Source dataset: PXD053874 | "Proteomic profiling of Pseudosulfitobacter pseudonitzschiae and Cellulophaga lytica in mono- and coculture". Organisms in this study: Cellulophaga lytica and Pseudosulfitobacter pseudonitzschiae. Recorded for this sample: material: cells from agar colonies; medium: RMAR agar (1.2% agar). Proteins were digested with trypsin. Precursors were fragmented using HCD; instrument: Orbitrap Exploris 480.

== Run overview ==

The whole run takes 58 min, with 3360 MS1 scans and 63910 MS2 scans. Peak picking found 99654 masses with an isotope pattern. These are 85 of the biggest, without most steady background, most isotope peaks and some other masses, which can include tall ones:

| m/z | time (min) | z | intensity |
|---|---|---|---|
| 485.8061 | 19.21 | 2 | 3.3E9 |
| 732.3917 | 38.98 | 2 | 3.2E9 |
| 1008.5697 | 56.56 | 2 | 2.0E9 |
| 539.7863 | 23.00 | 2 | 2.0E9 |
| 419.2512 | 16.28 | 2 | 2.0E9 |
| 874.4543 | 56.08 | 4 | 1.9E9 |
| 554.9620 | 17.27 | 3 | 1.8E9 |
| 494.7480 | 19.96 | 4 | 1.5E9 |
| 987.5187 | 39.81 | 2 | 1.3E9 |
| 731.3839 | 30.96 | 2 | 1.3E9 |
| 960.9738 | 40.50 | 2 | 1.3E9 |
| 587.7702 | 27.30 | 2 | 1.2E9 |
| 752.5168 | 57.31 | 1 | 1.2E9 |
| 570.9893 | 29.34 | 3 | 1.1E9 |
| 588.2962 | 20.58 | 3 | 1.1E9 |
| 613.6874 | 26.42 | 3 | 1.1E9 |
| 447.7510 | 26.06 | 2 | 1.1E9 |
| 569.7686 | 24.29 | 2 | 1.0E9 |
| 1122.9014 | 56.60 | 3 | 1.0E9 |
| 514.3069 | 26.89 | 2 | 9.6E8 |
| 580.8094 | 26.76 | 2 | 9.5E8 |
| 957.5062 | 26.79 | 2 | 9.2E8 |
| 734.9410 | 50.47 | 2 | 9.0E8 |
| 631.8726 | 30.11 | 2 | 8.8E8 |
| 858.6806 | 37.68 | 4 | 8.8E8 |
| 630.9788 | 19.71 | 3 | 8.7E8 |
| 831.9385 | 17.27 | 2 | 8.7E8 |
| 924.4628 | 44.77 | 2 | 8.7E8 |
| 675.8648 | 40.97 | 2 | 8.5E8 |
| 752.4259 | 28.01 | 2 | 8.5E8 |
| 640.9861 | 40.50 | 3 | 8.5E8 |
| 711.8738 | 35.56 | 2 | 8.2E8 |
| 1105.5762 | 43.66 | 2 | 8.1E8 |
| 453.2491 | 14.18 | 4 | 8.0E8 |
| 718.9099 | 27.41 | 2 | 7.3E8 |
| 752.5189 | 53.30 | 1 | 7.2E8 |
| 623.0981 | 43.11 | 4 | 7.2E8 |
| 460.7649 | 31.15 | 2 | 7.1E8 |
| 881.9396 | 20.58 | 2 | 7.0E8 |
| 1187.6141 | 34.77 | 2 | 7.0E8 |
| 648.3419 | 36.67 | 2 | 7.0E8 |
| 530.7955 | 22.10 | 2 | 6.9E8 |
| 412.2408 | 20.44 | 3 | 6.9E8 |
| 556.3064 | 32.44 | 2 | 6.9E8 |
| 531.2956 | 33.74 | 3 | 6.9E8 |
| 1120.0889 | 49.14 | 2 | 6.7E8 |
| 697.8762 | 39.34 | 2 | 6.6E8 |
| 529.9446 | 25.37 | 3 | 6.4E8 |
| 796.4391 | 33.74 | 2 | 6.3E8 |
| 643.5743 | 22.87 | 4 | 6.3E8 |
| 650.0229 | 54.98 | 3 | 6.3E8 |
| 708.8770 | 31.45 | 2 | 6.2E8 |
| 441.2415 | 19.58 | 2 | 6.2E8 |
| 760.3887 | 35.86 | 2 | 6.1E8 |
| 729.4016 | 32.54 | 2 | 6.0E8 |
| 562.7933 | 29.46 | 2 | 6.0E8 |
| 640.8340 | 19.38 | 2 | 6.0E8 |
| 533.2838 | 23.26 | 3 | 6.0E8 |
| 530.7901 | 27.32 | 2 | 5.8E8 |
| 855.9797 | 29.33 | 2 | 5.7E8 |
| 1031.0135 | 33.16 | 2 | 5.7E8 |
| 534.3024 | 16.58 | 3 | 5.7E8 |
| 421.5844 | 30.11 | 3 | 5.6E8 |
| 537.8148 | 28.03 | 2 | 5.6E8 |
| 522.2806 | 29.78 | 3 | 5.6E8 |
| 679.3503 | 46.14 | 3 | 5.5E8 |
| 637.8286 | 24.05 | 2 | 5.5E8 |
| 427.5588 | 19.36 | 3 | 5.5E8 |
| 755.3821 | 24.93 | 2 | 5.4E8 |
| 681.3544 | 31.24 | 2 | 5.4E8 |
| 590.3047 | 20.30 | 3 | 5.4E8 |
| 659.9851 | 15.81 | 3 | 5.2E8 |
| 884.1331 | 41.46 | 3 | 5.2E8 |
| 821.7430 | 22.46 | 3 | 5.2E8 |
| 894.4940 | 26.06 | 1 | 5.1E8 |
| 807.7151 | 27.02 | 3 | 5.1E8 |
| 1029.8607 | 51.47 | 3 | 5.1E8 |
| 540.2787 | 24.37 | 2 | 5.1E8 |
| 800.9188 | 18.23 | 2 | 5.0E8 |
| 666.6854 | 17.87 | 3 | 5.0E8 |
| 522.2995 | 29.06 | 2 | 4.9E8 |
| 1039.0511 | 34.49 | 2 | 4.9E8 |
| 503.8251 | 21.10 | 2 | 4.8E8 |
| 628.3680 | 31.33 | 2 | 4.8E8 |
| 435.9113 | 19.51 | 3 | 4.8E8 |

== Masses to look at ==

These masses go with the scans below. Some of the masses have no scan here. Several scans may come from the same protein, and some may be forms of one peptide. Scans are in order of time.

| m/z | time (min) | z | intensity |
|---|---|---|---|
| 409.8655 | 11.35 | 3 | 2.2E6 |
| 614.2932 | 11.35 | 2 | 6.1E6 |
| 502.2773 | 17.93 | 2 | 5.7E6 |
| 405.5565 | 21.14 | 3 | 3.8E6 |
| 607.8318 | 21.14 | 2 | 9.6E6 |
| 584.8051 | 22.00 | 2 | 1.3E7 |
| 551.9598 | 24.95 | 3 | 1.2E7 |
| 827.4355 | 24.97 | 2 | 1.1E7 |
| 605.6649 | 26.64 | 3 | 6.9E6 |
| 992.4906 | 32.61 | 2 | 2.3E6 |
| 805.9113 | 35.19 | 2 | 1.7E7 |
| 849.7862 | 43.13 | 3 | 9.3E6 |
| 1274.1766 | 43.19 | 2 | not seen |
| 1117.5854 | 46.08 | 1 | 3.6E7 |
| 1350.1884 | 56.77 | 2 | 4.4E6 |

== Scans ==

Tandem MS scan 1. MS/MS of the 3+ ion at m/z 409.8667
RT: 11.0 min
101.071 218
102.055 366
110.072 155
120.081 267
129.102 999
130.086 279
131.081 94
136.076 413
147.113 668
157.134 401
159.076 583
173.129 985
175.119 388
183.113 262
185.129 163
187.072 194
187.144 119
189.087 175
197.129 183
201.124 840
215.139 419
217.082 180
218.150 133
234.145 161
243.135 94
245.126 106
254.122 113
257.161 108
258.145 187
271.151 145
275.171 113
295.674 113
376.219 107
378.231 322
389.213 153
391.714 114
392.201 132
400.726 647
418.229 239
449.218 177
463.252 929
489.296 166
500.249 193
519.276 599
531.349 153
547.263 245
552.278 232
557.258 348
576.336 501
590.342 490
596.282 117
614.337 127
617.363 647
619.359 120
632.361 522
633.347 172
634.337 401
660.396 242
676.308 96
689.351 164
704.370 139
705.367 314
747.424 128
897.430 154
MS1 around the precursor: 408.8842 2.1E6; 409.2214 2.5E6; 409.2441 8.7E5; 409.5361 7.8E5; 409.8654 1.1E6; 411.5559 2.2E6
Ranked matches:
* NRFEEYNQK (0.90)
Explained peaks:
101.071	immonium Q
102.055	immonium E
120.081	immonium F
129.102	y1-H2O
130.086	y1-NH3
136.076	immonium Y
147.113	y1
254.122	b2-NH3
257.161	y2-H2O
258.145	y2-NH3
271.151	b2
275.171	y2
389.213	y3
547.263	b4
552.278	y4
676.308	b5

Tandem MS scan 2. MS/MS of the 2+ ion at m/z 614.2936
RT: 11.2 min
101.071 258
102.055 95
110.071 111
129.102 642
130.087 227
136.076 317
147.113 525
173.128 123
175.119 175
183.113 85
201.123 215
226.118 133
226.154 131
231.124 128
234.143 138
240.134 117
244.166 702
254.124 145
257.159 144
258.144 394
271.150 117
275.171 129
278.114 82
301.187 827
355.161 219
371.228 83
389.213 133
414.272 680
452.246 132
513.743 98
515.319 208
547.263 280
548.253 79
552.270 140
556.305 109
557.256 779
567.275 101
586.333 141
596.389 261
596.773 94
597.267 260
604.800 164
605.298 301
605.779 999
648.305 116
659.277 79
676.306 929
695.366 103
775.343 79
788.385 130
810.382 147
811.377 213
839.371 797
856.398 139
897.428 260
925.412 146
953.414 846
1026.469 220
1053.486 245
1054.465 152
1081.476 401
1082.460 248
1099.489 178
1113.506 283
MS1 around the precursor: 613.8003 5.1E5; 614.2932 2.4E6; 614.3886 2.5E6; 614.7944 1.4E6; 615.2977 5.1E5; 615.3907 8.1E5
Same neutral mass as scan 1, in a different charge state and at about the same time. Shared peaks include scan 1's b2, b4, b5, y1, y2, y3 and y4.
Ranked matches:
* NRFEEYNQK (0.99)
Explained peaks:
101.071	immonium Q
102.055	immonium E
129.102	y1-H2O
130.087	y1-NH3
136.076	immonium Y
147.113	y1
254.124	b2-NH3
257.159	y2-H2O
258.144	y2-NH3
271.150	b2
275.171	y2
389.213	y3
547.263	b4
552.270	y4
605.779	precursor-NH3^2
659.277	b5-NH3
676.306	b5
811.377	a6
839.371	b6
925.412	a7
953.414	b7
1081.476	b8
Probably mixed in: ISESDKDFASK, 2+, precursor 613.80. Ions: b2 201.123, y2 234.143, y5 567.275, b7 775.343, y8 897.428, y9 1026.469, y10 1113.506

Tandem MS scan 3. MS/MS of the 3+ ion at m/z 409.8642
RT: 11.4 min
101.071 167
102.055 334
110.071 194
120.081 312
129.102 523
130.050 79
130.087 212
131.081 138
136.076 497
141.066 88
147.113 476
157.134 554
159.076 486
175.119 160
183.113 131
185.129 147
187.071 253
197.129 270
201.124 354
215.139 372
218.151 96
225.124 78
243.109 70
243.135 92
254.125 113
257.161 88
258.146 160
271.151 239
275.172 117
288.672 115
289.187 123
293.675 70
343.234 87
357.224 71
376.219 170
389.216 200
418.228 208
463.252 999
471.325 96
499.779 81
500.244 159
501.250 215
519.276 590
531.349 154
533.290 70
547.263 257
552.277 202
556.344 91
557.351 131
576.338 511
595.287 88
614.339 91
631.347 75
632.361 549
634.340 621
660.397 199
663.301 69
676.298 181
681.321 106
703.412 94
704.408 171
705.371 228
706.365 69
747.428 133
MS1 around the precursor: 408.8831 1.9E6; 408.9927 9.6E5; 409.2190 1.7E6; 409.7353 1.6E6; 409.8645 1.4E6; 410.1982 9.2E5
The same neutral mass as scan 2, in a different charge state and at about the same time. Shared peaks include scan 2's b2, b4, y1, y2, y3 and y4.
Ranked matches:
* NRFEEYNQK (0.99)
Explained peaks:
101.071	immonium Q
102.055	immonium E
120.081	immonium F
129.102	y1-H2O
130.087	y1-NH3
136.076	immonium Y
147.113	y1
254.125	b2-NH3
257.161	y2-H2O
258.146	y2-NH3
271.151	b2
275.172	y2
389.216	y3
547.263	b4
552.277	y4
681.321	y5

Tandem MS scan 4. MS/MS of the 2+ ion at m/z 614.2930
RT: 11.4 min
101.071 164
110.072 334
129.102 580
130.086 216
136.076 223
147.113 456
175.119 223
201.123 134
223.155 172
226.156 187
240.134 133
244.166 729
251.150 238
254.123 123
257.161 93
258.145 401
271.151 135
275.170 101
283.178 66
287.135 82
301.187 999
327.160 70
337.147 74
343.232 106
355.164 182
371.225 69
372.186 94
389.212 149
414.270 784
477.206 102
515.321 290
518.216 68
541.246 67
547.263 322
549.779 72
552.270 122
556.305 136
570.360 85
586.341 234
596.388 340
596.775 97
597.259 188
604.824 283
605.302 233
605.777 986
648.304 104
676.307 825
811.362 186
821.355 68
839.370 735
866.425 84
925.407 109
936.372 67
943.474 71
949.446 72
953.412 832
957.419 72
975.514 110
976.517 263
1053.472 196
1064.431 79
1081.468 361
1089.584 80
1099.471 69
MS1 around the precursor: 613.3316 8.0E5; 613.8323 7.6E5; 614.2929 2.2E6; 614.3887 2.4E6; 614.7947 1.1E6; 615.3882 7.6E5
The same neutral mass as scan 3, in a different charge state and at about the same time. Shared peaks include that scan's b2, b4, y1, y2, y3 and y4.
Ranked matches:
* NRFEEYNQK (0.99)
Explained peaks:
101.071	immonium Q
129.102	y1-H2O
130.086	y1-NH3
136.076	immonium Y
147.113	y1
254.123	b2-NH3
257.161	y2-H2O
258.145	y2-NH3
271.151	b2
275.170	y2
372.186	y3-NH3
389.212	y3
477.206	b7^2
541.246	b8^2
547.263	b4
552.270	y4
605.777	precursor-NH3^2
676.307	b5
821.355	b6-H2O
839.370	b6
936.372	b7-NH3
953.412	b7
957.419	y7
1053.472	a8
1064.431	b8-NH3
1081.468	b8

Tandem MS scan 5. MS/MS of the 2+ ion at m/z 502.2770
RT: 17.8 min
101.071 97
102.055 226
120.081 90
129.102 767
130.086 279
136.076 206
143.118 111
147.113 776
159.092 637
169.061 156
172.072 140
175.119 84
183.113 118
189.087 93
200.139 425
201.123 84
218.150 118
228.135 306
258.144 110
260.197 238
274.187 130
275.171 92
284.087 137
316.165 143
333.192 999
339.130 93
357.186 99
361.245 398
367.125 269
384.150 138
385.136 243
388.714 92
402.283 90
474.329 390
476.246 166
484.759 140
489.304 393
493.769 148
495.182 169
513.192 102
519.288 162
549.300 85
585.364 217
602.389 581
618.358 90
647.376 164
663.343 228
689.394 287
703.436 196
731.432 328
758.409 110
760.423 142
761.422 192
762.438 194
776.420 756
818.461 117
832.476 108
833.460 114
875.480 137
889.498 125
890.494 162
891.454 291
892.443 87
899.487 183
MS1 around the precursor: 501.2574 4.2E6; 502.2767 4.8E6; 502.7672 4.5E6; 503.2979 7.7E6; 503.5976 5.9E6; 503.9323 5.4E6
Ranked matches:
* NGTELGTLAK (0.99)
Explained peaks:
102.055	immonium E
129.102	y1-H2O
130.086	y1-NH3
147.113	y1
172.072	b2
200.139	y2-H2O
201.123	y2-NH3
218.150	y2
384.150	b4-H2O
385.136	b4-NH3
489.304	y5
585.364	y6-NH3
602.389	y6
731.432	y7
832.476	y8
889.498	y9

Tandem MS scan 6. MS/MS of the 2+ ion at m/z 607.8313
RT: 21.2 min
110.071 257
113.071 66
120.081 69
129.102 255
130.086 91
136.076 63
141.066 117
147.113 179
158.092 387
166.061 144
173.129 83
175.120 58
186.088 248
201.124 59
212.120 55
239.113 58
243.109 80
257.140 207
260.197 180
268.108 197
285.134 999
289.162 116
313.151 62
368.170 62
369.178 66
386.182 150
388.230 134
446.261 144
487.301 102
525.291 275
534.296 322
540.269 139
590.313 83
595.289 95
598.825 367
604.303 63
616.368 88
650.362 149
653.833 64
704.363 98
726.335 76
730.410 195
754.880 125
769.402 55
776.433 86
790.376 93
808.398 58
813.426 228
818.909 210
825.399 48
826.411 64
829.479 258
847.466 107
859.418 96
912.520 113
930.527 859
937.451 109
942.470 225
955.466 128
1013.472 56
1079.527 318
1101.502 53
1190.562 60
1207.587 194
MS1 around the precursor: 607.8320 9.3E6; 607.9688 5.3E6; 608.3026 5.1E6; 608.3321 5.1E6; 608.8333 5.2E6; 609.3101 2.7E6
Ranked matches:
* FHTVNGIGEIK (0.99)
Explained peaks:
110.071	immonium H
120.081	immonium F
129.102	y1-H2O
130.086	y1-NH3
147.113	y1
173.129	TV-CO internal
201.124	TV internal
239.113	HT internal
257.140	a2
260.197	y2
285.134	b2
368.170	b3-H2O
386.182	b3
446.261	y4
525.291	y10-H2O^2
534.296	y10^2
598.825	precursor-H2O^2
616.368	y6
730.410	y7
769.402	b7
829.479	y8
912.520	y9-H2O
930.527	y9
937.451	b9-H2O
955.466	b9
Probably mixed in: NAGATTVQHEYYVVGGR, 3+, precursor 607.97. Ions: y1 175.120, b2 186.088, b3 243.109, y3 289.162, y4 388.230, y5 487.301, y6 650.362, y7 813.426, y8 942.470, y9 1079.527, y10 1207.587

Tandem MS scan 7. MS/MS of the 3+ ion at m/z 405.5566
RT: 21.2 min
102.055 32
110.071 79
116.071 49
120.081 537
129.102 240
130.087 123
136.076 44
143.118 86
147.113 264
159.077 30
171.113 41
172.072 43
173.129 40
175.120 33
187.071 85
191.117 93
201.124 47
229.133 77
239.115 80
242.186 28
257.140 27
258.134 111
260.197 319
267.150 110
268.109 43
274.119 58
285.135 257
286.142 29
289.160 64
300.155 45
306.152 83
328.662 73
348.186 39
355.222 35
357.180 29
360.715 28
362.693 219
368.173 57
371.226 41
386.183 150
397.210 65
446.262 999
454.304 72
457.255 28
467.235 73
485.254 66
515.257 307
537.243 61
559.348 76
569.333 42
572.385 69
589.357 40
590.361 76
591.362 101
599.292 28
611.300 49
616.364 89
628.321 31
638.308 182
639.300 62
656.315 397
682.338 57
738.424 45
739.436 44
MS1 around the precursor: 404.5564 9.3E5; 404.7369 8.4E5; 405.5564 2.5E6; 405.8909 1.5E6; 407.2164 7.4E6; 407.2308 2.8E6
The same neutral mass as scan 6, in a different charge state and at about the same time. The peaks in common include scan 6's b2, b3, y1, y2, y4 and y6.
Ranked matches:
* FHTVNGIGEIK (0.99)
Explained peaks:
102.055	immonium E
110.071	immonium H
120.081	immonium F
129.102	y1-H2O
130.087	y1-NH3
143.118	GI-CO internal
147.113	y1
159.077	GE-CO internal
171.113	GI internal
172.072	NG internal
173.129	TV-CO internal
187.071	GE internal
201.124	TV internal
239.115	HT internal
242.186	y2-H2O
257.140	a2
260.197	y2
285.135	b2
300.155	IGE internal
328.662	b6^2
357.180	GIGE internal
368.173	b3-H2O
371.226	y3-H2O
386.183	b3
446.262	y4
457.255	y9-NH3^2
485.254	b4
559.348	y5
599.292	b5
616.364	y6
628.321	a6
638.308	b6-H2O
656.315	b6

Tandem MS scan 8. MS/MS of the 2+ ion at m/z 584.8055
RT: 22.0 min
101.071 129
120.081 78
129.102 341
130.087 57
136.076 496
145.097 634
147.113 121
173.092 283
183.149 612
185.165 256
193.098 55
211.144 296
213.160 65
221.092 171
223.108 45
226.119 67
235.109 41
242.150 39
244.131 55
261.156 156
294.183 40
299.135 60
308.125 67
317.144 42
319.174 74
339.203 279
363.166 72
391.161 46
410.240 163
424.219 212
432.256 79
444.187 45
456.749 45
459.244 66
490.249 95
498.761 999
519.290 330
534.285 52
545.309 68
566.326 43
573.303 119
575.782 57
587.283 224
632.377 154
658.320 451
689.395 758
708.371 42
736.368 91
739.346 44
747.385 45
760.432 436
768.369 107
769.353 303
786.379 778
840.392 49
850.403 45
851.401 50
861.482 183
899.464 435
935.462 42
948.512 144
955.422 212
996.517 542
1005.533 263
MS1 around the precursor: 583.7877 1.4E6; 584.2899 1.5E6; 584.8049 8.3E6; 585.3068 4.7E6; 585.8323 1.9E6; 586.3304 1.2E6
Ranked matches:
* TAPLQAYYNK (0.99)
Explained peaks:
101.071	immonium Q
129.102	y1-H2O
130.087	y1-NH3
136.076	immonium Y
145.097	a2
147.113	y1
173.092	b2
183.149	PL-CO internal
211.144	PL internal
235.109	AY internal
242.150	a3
244.131	y2-NH3
261.156	y2
339.203	PLQ internal
363.166	QAY internal
410.240	APLQ internal
424.219	y3
490.249	y8-NH3^2
498.761	y8^2
534.285	y9^2
573.303	PLQAY internal
587.283	y4
658.320	y5
736.368	PLQAYY internal
769.353	y6-NH3
786.379	y6
899.464	y7
996.517	y8

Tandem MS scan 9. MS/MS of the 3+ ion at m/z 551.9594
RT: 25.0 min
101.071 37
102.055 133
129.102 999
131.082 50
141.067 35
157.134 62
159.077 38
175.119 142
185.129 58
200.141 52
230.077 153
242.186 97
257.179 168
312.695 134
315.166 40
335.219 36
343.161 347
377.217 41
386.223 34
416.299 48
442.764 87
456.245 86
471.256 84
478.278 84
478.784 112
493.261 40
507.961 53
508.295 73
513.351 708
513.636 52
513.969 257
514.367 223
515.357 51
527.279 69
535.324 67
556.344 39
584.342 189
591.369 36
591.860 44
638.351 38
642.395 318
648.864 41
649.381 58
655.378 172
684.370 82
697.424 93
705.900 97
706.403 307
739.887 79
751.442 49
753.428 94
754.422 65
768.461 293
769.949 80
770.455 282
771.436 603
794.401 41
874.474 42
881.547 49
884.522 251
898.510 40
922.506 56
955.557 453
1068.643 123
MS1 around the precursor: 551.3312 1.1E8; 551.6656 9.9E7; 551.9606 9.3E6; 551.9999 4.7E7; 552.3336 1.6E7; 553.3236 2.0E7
Ranked matches:
* GTQANFLKEQYNLK (0.90)
Explained peaks:
101.071	immonium Q
102.055	immonium E
129.102	y1-H2O
131.082	a2
141.067	b2-H2O
159.077	b2
684.370	y11^2
739.887	y12-NH3^2
794.401	y6
922.506	y7
Probably mixed in: IKNDLIAIEEPIKR, 3+, precursor 551.33. Ions: y1 175.119, b2 242.186, y3 416.299, b4 471.256, y4 513.351, b5 584.342, y5 642.395, b6 697.424, b7 768.461, y6 771.436, b8 881.547, y7 884.522, y8 955.557, y9 1068.643

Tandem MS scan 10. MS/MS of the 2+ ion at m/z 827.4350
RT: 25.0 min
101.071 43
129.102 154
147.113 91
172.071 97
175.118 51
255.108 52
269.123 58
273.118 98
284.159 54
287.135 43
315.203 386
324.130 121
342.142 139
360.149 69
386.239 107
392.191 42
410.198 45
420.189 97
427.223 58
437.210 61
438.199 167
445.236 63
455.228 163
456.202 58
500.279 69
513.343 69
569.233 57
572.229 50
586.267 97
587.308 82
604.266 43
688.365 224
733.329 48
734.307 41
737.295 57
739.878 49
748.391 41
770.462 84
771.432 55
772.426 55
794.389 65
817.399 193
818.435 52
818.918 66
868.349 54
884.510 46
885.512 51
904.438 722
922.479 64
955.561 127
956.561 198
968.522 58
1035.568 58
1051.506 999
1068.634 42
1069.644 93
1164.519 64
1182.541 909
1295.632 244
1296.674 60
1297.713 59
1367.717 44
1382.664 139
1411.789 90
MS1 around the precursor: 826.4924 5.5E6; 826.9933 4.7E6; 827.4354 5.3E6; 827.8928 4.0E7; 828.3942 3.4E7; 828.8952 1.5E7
Ranked matches:
* GTQANFLKEQYNLK (0.90)
Explained peaks:
101.071	immonium Q
129.102	y1-H2O
147.113	y1
269.123	b3-H2O
287.135	b3
739.878	y12-NH3^2
748.391	y12^2
794.389	y6
818.435	precursor-H2O^2
818.918	precursor-NH3^2
922.479	y7
1035.568	y8
1296.674	y10
1367.717	y11
Probably mixed in: GNTSLMFSETSNAPAK, 2+, precursor 827.89. Ions: b2 172.071, b3 273.118, b4 360.149, y5 500.279, y6 587.308, b6 604.266, y8 817.399, y11 1182.541

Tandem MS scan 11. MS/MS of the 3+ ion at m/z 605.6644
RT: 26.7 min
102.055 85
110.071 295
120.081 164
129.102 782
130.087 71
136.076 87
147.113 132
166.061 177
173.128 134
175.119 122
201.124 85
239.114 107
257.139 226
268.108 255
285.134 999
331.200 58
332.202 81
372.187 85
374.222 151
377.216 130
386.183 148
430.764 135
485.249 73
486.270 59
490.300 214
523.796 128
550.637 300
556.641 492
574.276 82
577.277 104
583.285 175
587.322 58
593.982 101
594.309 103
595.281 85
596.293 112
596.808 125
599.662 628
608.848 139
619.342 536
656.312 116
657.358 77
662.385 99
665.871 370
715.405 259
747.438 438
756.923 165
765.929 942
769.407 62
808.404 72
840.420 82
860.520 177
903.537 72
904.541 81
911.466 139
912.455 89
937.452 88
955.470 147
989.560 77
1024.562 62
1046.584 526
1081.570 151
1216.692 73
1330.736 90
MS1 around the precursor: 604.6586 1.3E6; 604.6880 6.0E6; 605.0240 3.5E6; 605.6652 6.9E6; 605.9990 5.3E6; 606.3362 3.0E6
Compared with scan 6, the neutral mass is about 600.32 Da heavier. The peaks in common include scan 6's b2, b3, b7 and b9. Moved by the same mass: scan 6's y1 to 747.438 (y6 here), y2 to 860.520 (y7 here), y4 to 1046.584 (y9 here), y6 to 1216.692 (y11 here), y7 to 1330.736 (y12 here).
Ranked matches:
* FHTVNGIGEIKEITTR (0.99)
Explained peaks:
102.055	immonium E
110.071	immonium H
120.081	immonium F
173.128	TV-CO internal
175.119	y1
201.124	TV internal
239.114	HT internal
257.139	a2
285.134	b2
372.187	TVNG internal
374.222	y6^2
377.216	y3
386.183	b3
430.764	y7^2
485.249	b4
490.300	y4
523.796	y9^2
556.641	y15^3
599.662	precursor-H2O^3
608.848	y11^2
619.342	y5
656.312	b6
657.358	y12-NH3^2
665.871	y12^2
715.405	y13^2
747.438	y6
756.923	y14-H2O^2
765.929	y14^2
769.407	b7
808.404	b8-H2O
860.520	y7
937.452	b9-H2O
955.470	b9
989.560	y8
1046.584	y9
1216.692	y11
1330.736	y12

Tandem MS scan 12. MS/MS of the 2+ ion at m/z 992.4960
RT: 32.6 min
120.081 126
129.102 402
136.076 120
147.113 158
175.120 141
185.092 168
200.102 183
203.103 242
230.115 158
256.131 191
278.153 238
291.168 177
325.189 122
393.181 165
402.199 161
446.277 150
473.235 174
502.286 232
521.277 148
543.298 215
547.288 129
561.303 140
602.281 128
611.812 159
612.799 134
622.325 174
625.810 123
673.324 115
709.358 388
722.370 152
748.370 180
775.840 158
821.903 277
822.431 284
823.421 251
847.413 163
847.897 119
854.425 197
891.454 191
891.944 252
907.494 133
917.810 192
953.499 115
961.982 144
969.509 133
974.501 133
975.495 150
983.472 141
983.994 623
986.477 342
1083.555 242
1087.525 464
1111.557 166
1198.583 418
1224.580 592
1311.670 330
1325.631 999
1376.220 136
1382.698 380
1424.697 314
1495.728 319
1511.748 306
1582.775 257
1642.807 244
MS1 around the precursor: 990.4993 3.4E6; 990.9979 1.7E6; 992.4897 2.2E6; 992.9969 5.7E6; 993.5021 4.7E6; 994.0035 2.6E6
Ranked matches:
* TTAQAEALDNFLSTKDMK (0.99)
Explained peaks:
120.081	immonium F
129.102	y1-H2O
147.113	y1
185.092	b2-H2O
200.102	AQ internal
203.103	b2
256.131	b3-H2O
278.153	y2
393.181	y3
402.199	b4
473.235	b5
521.277	y4
602.281	b6
622.325	y5
673.324	b7
709.358	y6
822.431	y7
847.413	y15-NH3^2
891.454	y16^2
969.509	y8
1083.555	y9
1198.583	y10
1311.670	y11
1382.698	y12
1511.748	y13
1582.775	y14

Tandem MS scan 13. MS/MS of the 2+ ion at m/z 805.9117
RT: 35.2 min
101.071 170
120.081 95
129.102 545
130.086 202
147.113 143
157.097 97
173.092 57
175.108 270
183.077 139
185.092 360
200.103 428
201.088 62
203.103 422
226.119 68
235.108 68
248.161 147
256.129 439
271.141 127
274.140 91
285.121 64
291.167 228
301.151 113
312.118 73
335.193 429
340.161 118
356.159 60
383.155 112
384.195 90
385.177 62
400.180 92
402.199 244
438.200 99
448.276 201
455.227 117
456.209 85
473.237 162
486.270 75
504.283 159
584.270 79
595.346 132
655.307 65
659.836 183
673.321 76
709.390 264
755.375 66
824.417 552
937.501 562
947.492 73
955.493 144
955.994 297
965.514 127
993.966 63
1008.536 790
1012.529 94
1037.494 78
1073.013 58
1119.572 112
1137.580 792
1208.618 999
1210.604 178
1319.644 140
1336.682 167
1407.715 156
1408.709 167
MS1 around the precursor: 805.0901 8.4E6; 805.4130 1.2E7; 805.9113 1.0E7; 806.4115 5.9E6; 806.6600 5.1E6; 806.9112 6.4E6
Ranked matches:
* TTAQAEALDNFLSTK as its M+1 isotope (0.99)
Explained peaks:
101.071	immonium Q
120.081	immonium F
129.102	y1-H2O
130.086	y1-NH3
147.113	y1
173.092	TA internal
175.108	a2
183.077	AE-H2O internal
185.092	b2-H2O
200.103	AQ internal
201.088	AE internal
203.103	b2
248.161	y2
256.129	b3-H2O
271.141	AQA internal
274.140	b3
301.151	TAQ internal
335.193	y3
385.177	b4-NH3
400.180	AQAE internal
402.199	b4
448.276	y4
455.227	b5-H2O
456.209	b5-NH3
473.237	b5
584.270	b6-H2O
595.346	y5
655.307	b7-H2O
659.836	y12-H2O^2
673.321	b7
709.390	y6
824.417	y7
937.501	y8
1008.536	y9
1119.572	y10-H2O
1137.580	y10
1208.618	y11
1319.644	y12-NH3
1336.682	y12
1407.715	y13
1408.709	y13+i

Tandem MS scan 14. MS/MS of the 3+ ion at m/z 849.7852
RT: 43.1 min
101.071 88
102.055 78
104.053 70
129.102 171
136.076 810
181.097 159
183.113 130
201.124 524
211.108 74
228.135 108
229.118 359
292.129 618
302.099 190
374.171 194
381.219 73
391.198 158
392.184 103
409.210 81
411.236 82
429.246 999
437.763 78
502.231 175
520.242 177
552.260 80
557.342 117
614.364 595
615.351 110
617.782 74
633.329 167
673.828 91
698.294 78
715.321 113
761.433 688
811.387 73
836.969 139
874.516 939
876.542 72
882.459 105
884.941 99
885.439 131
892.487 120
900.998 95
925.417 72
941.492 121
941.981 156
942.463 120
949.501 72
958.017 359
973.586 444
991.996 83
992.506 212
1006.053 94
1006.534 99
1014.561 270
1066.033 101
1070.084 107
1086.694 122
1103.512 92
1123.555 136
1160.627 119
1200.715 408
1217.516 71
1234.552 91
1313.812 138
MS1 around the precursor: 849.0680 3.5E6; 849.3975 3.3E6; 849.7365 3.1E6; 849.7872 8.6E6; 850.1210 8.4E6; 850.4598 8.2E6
Ranked matches:
* EVYQLNQNNMINLVLFGKPGAGK (0.99)
Explained peaks:
101.071	immonium Q
102.055	a1
104.053	immonium M
129.102	y1-H2O
136.076	immonium Y
201.124	a2
211.108	b2-H2O
228.135	LN internal
229.118	b2
292.129	YQ internal
374.171	b3-H2O
381.219	y8^2
391.198	VYQ internal
392.184	b3
429.246	y5
437.763	y9^2
502.231	b4-H2O
520.242	b4
557.342	y6
614.364	y7
633.329	b5
761.433	y8
836.969	y16^2
874.516	y9
892.487	y17-NH3^2
900.998	y17^2
949.501	y18-NH3^2
958.017	y18^2
973.586	y10
1006.053	y19-NH3^2
1014.561	y19^2
1070.084	y20-NH3^2
1103.512	b9
1200.715	y12
1234.552	b10

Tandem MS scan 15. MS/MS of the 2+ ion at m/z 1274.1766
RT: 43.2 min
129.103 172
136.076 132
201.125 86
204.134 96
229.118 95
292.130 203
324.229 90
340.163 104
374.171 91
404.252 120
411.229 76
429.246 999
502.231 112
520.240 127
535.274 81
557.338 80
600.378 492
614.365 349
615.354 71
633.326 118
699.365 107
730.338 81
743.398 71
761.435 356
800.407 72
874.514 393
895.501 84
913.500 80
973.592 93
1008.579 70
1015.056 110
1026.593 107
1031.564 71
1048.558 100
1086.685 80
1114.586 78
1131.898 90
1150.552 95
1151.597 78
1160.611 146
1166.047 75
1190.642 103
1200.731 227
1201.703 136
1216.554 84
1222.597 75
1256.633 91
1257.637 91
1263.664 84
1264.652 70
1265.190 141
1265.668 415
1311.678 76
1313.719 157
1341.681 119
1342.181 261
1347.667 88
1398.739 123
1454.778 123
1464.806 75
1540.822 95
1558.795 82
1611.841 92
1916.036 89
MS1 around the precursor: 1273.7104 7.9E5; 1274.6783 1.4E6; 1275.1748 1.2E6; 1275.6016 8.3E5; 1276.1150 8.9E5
The same neutral mass as scan 14, at another charge and at about the same time. The peaks in common include that scan's b5, y5, y6, y7, y8, y9, y10 and y12.
Ranked matches:
* EVYQLNQNNMINLVLFGKPGAGK (0.99)
Explained peaks:
129.103	y1-H2O
136.076	immonium Y
201.125	a2
204.134	y2
229.118	b2
292.130	YQ internal
374.171	b3-H2O
429.246	y5
502.231	b4-H2O
520.240	b4
557.338	y6
614.365	y7
633.326	b5
730.338	b6-NH3
761.435	y8
874.514	y9
973.592	y10
1086.685	y11
1151.597	y21-NH3^2
1200.731	y12
1216.554	b10-H2O
1265.190	precursor-H2O^2
1265.668	precursor-NH3^2

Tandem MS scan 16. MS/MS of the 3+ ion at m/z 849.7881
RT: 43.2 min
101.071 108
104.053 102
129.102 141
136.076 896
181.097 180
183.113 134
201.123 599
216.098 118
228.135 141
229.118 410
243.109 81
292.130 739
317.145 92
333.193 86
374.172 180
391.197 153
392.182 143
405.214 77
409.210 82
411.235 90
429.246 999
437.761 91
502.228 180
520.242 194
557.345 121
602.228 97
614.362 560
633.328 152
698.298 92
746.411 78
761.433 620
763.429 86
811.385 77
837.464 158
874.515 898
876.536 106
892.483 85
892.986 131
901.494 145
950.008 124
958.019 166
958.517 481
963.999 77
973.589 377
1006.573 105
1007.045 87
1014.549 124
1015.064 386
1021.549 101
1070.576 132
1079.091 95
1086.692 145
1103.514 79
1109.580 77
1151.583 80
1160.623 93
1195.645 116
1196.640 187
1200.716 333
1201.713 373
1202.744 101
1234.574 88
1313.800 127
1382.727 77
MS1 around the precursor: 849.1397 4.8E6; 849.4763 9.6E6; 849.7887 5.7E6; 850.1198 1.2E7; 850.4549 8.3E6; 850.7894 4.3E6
The same neutral mass as scan 15, in a different charge state and at about the same time. Shared peaks include that scan's b5, y5, y6, y7, y8, y9, y10 and y12.
Ranked matches:
* EVYQLNQNNMINLVLFGKPGAGK (0.99)
Explained peaks:
101.071	immonium Q
104.053	immonium M
129.102	y1-H2O
136.076	immonium Y
201.123	a2
228.135	LN internal
229.118	b2
243.109	NQ internal
292.130	YQ internal
333.193	FGK internal
374.172	b3-H2O
391.197	VYQ internal
392.182	b3
405.214	YQL internal
429.246	y5
437.761	y9^2
502.228	b4-H2O
520.242	b4
557.345	y6
614.362	y7
633.328	b5
761.433	y8
874.515	y9
892.483	y17-NH3^2
892.986	y17-NH3^2+i
958.019	y18^2
973.589	y10
1014.549	y19^2
1103.514	b9
1200.716	y12
1201.713	y12+i
1234.574	b10
1313.800	y13

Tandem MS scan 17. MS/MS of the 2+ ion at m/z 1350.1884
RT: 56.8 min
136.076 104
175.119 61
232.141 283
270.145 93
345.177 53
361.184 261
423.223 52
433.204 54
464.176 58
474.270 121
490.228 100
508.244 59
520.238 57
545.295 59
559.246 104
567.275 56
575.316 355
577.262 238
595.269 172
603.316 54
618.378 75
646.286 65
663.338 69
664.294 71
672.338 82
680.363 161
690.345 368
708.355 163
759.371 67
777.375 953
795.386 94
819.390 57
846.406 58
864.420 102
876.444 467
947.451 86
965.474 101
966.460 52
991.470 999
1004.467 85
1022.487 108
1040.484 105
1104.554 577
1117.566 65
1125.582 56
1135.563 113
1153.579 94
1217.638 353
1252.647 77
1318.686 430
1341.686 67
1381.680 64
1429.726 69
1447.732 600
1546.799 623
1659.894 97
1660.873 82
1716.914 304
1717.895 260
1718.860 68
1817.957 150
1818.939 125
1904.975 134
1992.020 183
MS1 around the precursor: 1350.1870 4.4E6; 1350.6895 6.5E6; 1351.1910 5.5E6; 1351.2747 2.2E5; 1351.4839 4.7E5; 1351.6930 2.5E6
Ranked matches:
* LSSYSGLSSTGIVETLIDVSDTIEGR (0.99)
Explained peaks:
136.076	immonium Y
175.119	y1
232.141	y2
270.145	b3-H2O
345.177	SGLS internal
361.184	y3
433.204	b4-H2O
474.270	y4
520.238	b5-H2O
567.275	a6
575.316	y5
577.262	b6-H2O
595.269	b6
672.338	y6-H2O
680.363	a7
690.345	y6
708.355	b7
759.371	y7-H2O
777.375	y7
795.386	b8
864.420	b9-H2O
876.444	y8
991.470	y9
1022.487	b11-H2O
1040.484	b11
1104.554	y10
1125.582	a12
1135.563	b12-H2O
1153.579	b12
1217.638	y11
1252.647	b13
1318.686	y12
1341.686	precursor-NH3^2
1381.680	b14
1429.726	y13-H2O
1447.732	y13
1546.799	y14
1659.894	y15
1716.914	y16
1817.957	y17
1904.975	y18
1992.020	y19

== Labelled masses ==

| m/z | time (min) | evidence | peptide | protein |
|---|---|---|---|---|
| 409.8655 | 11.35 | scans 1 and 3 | NRFEEYNQK | adk |
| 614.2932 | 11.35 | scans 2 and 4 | NRFEEYNQK | adk |
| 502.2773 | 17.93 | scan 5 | NGTELGTLAK | adk |
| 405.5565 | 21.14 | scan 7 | FHTVNGIGEIK | adk |
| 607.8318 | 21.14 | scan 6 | FHTVNGIGEIK | adk |
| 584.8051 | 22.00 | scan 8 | TAPLQAYYNK | adk |
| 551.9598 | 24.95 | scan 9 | GTQANFLKEQYNLK | adk |
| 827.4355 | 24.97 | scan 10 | GTQANFLKEQYNLK | adk |
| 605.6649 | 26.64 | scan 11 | FHTVNGIGEIKEITTR | adk |
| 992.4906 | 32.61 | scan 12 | TTAQAEALDNFLSTKDMK | adk |
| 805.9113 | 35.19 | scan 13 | TTAQAEALDNFLSTK as its M+1 isotope | adk |
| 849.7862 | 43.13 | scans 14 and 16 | EVYQLNQNNMINLVLFGKPGAGK | adk |
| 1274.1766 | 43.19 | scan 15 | EVYQLNQNNMINLVLFGKPGAGK | adk |
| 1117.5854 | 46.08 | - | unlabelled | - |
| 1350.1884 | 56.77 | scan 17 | LSSYSGLSSTGIVETLIDVSDTIEGR | adk |

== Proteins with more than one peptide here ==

- Scans 1, 2, 3, 4, 5, 6, 7, 8, 9, 10, 11, 12, 13, 14, 15, 16 and 17: 10 peptides of Adenylate kinase (adk, F0REF9). These scans cover residues 69-94, 170-206, 220-229, 268-285, 323-341 and 345-360 of its 368 residues.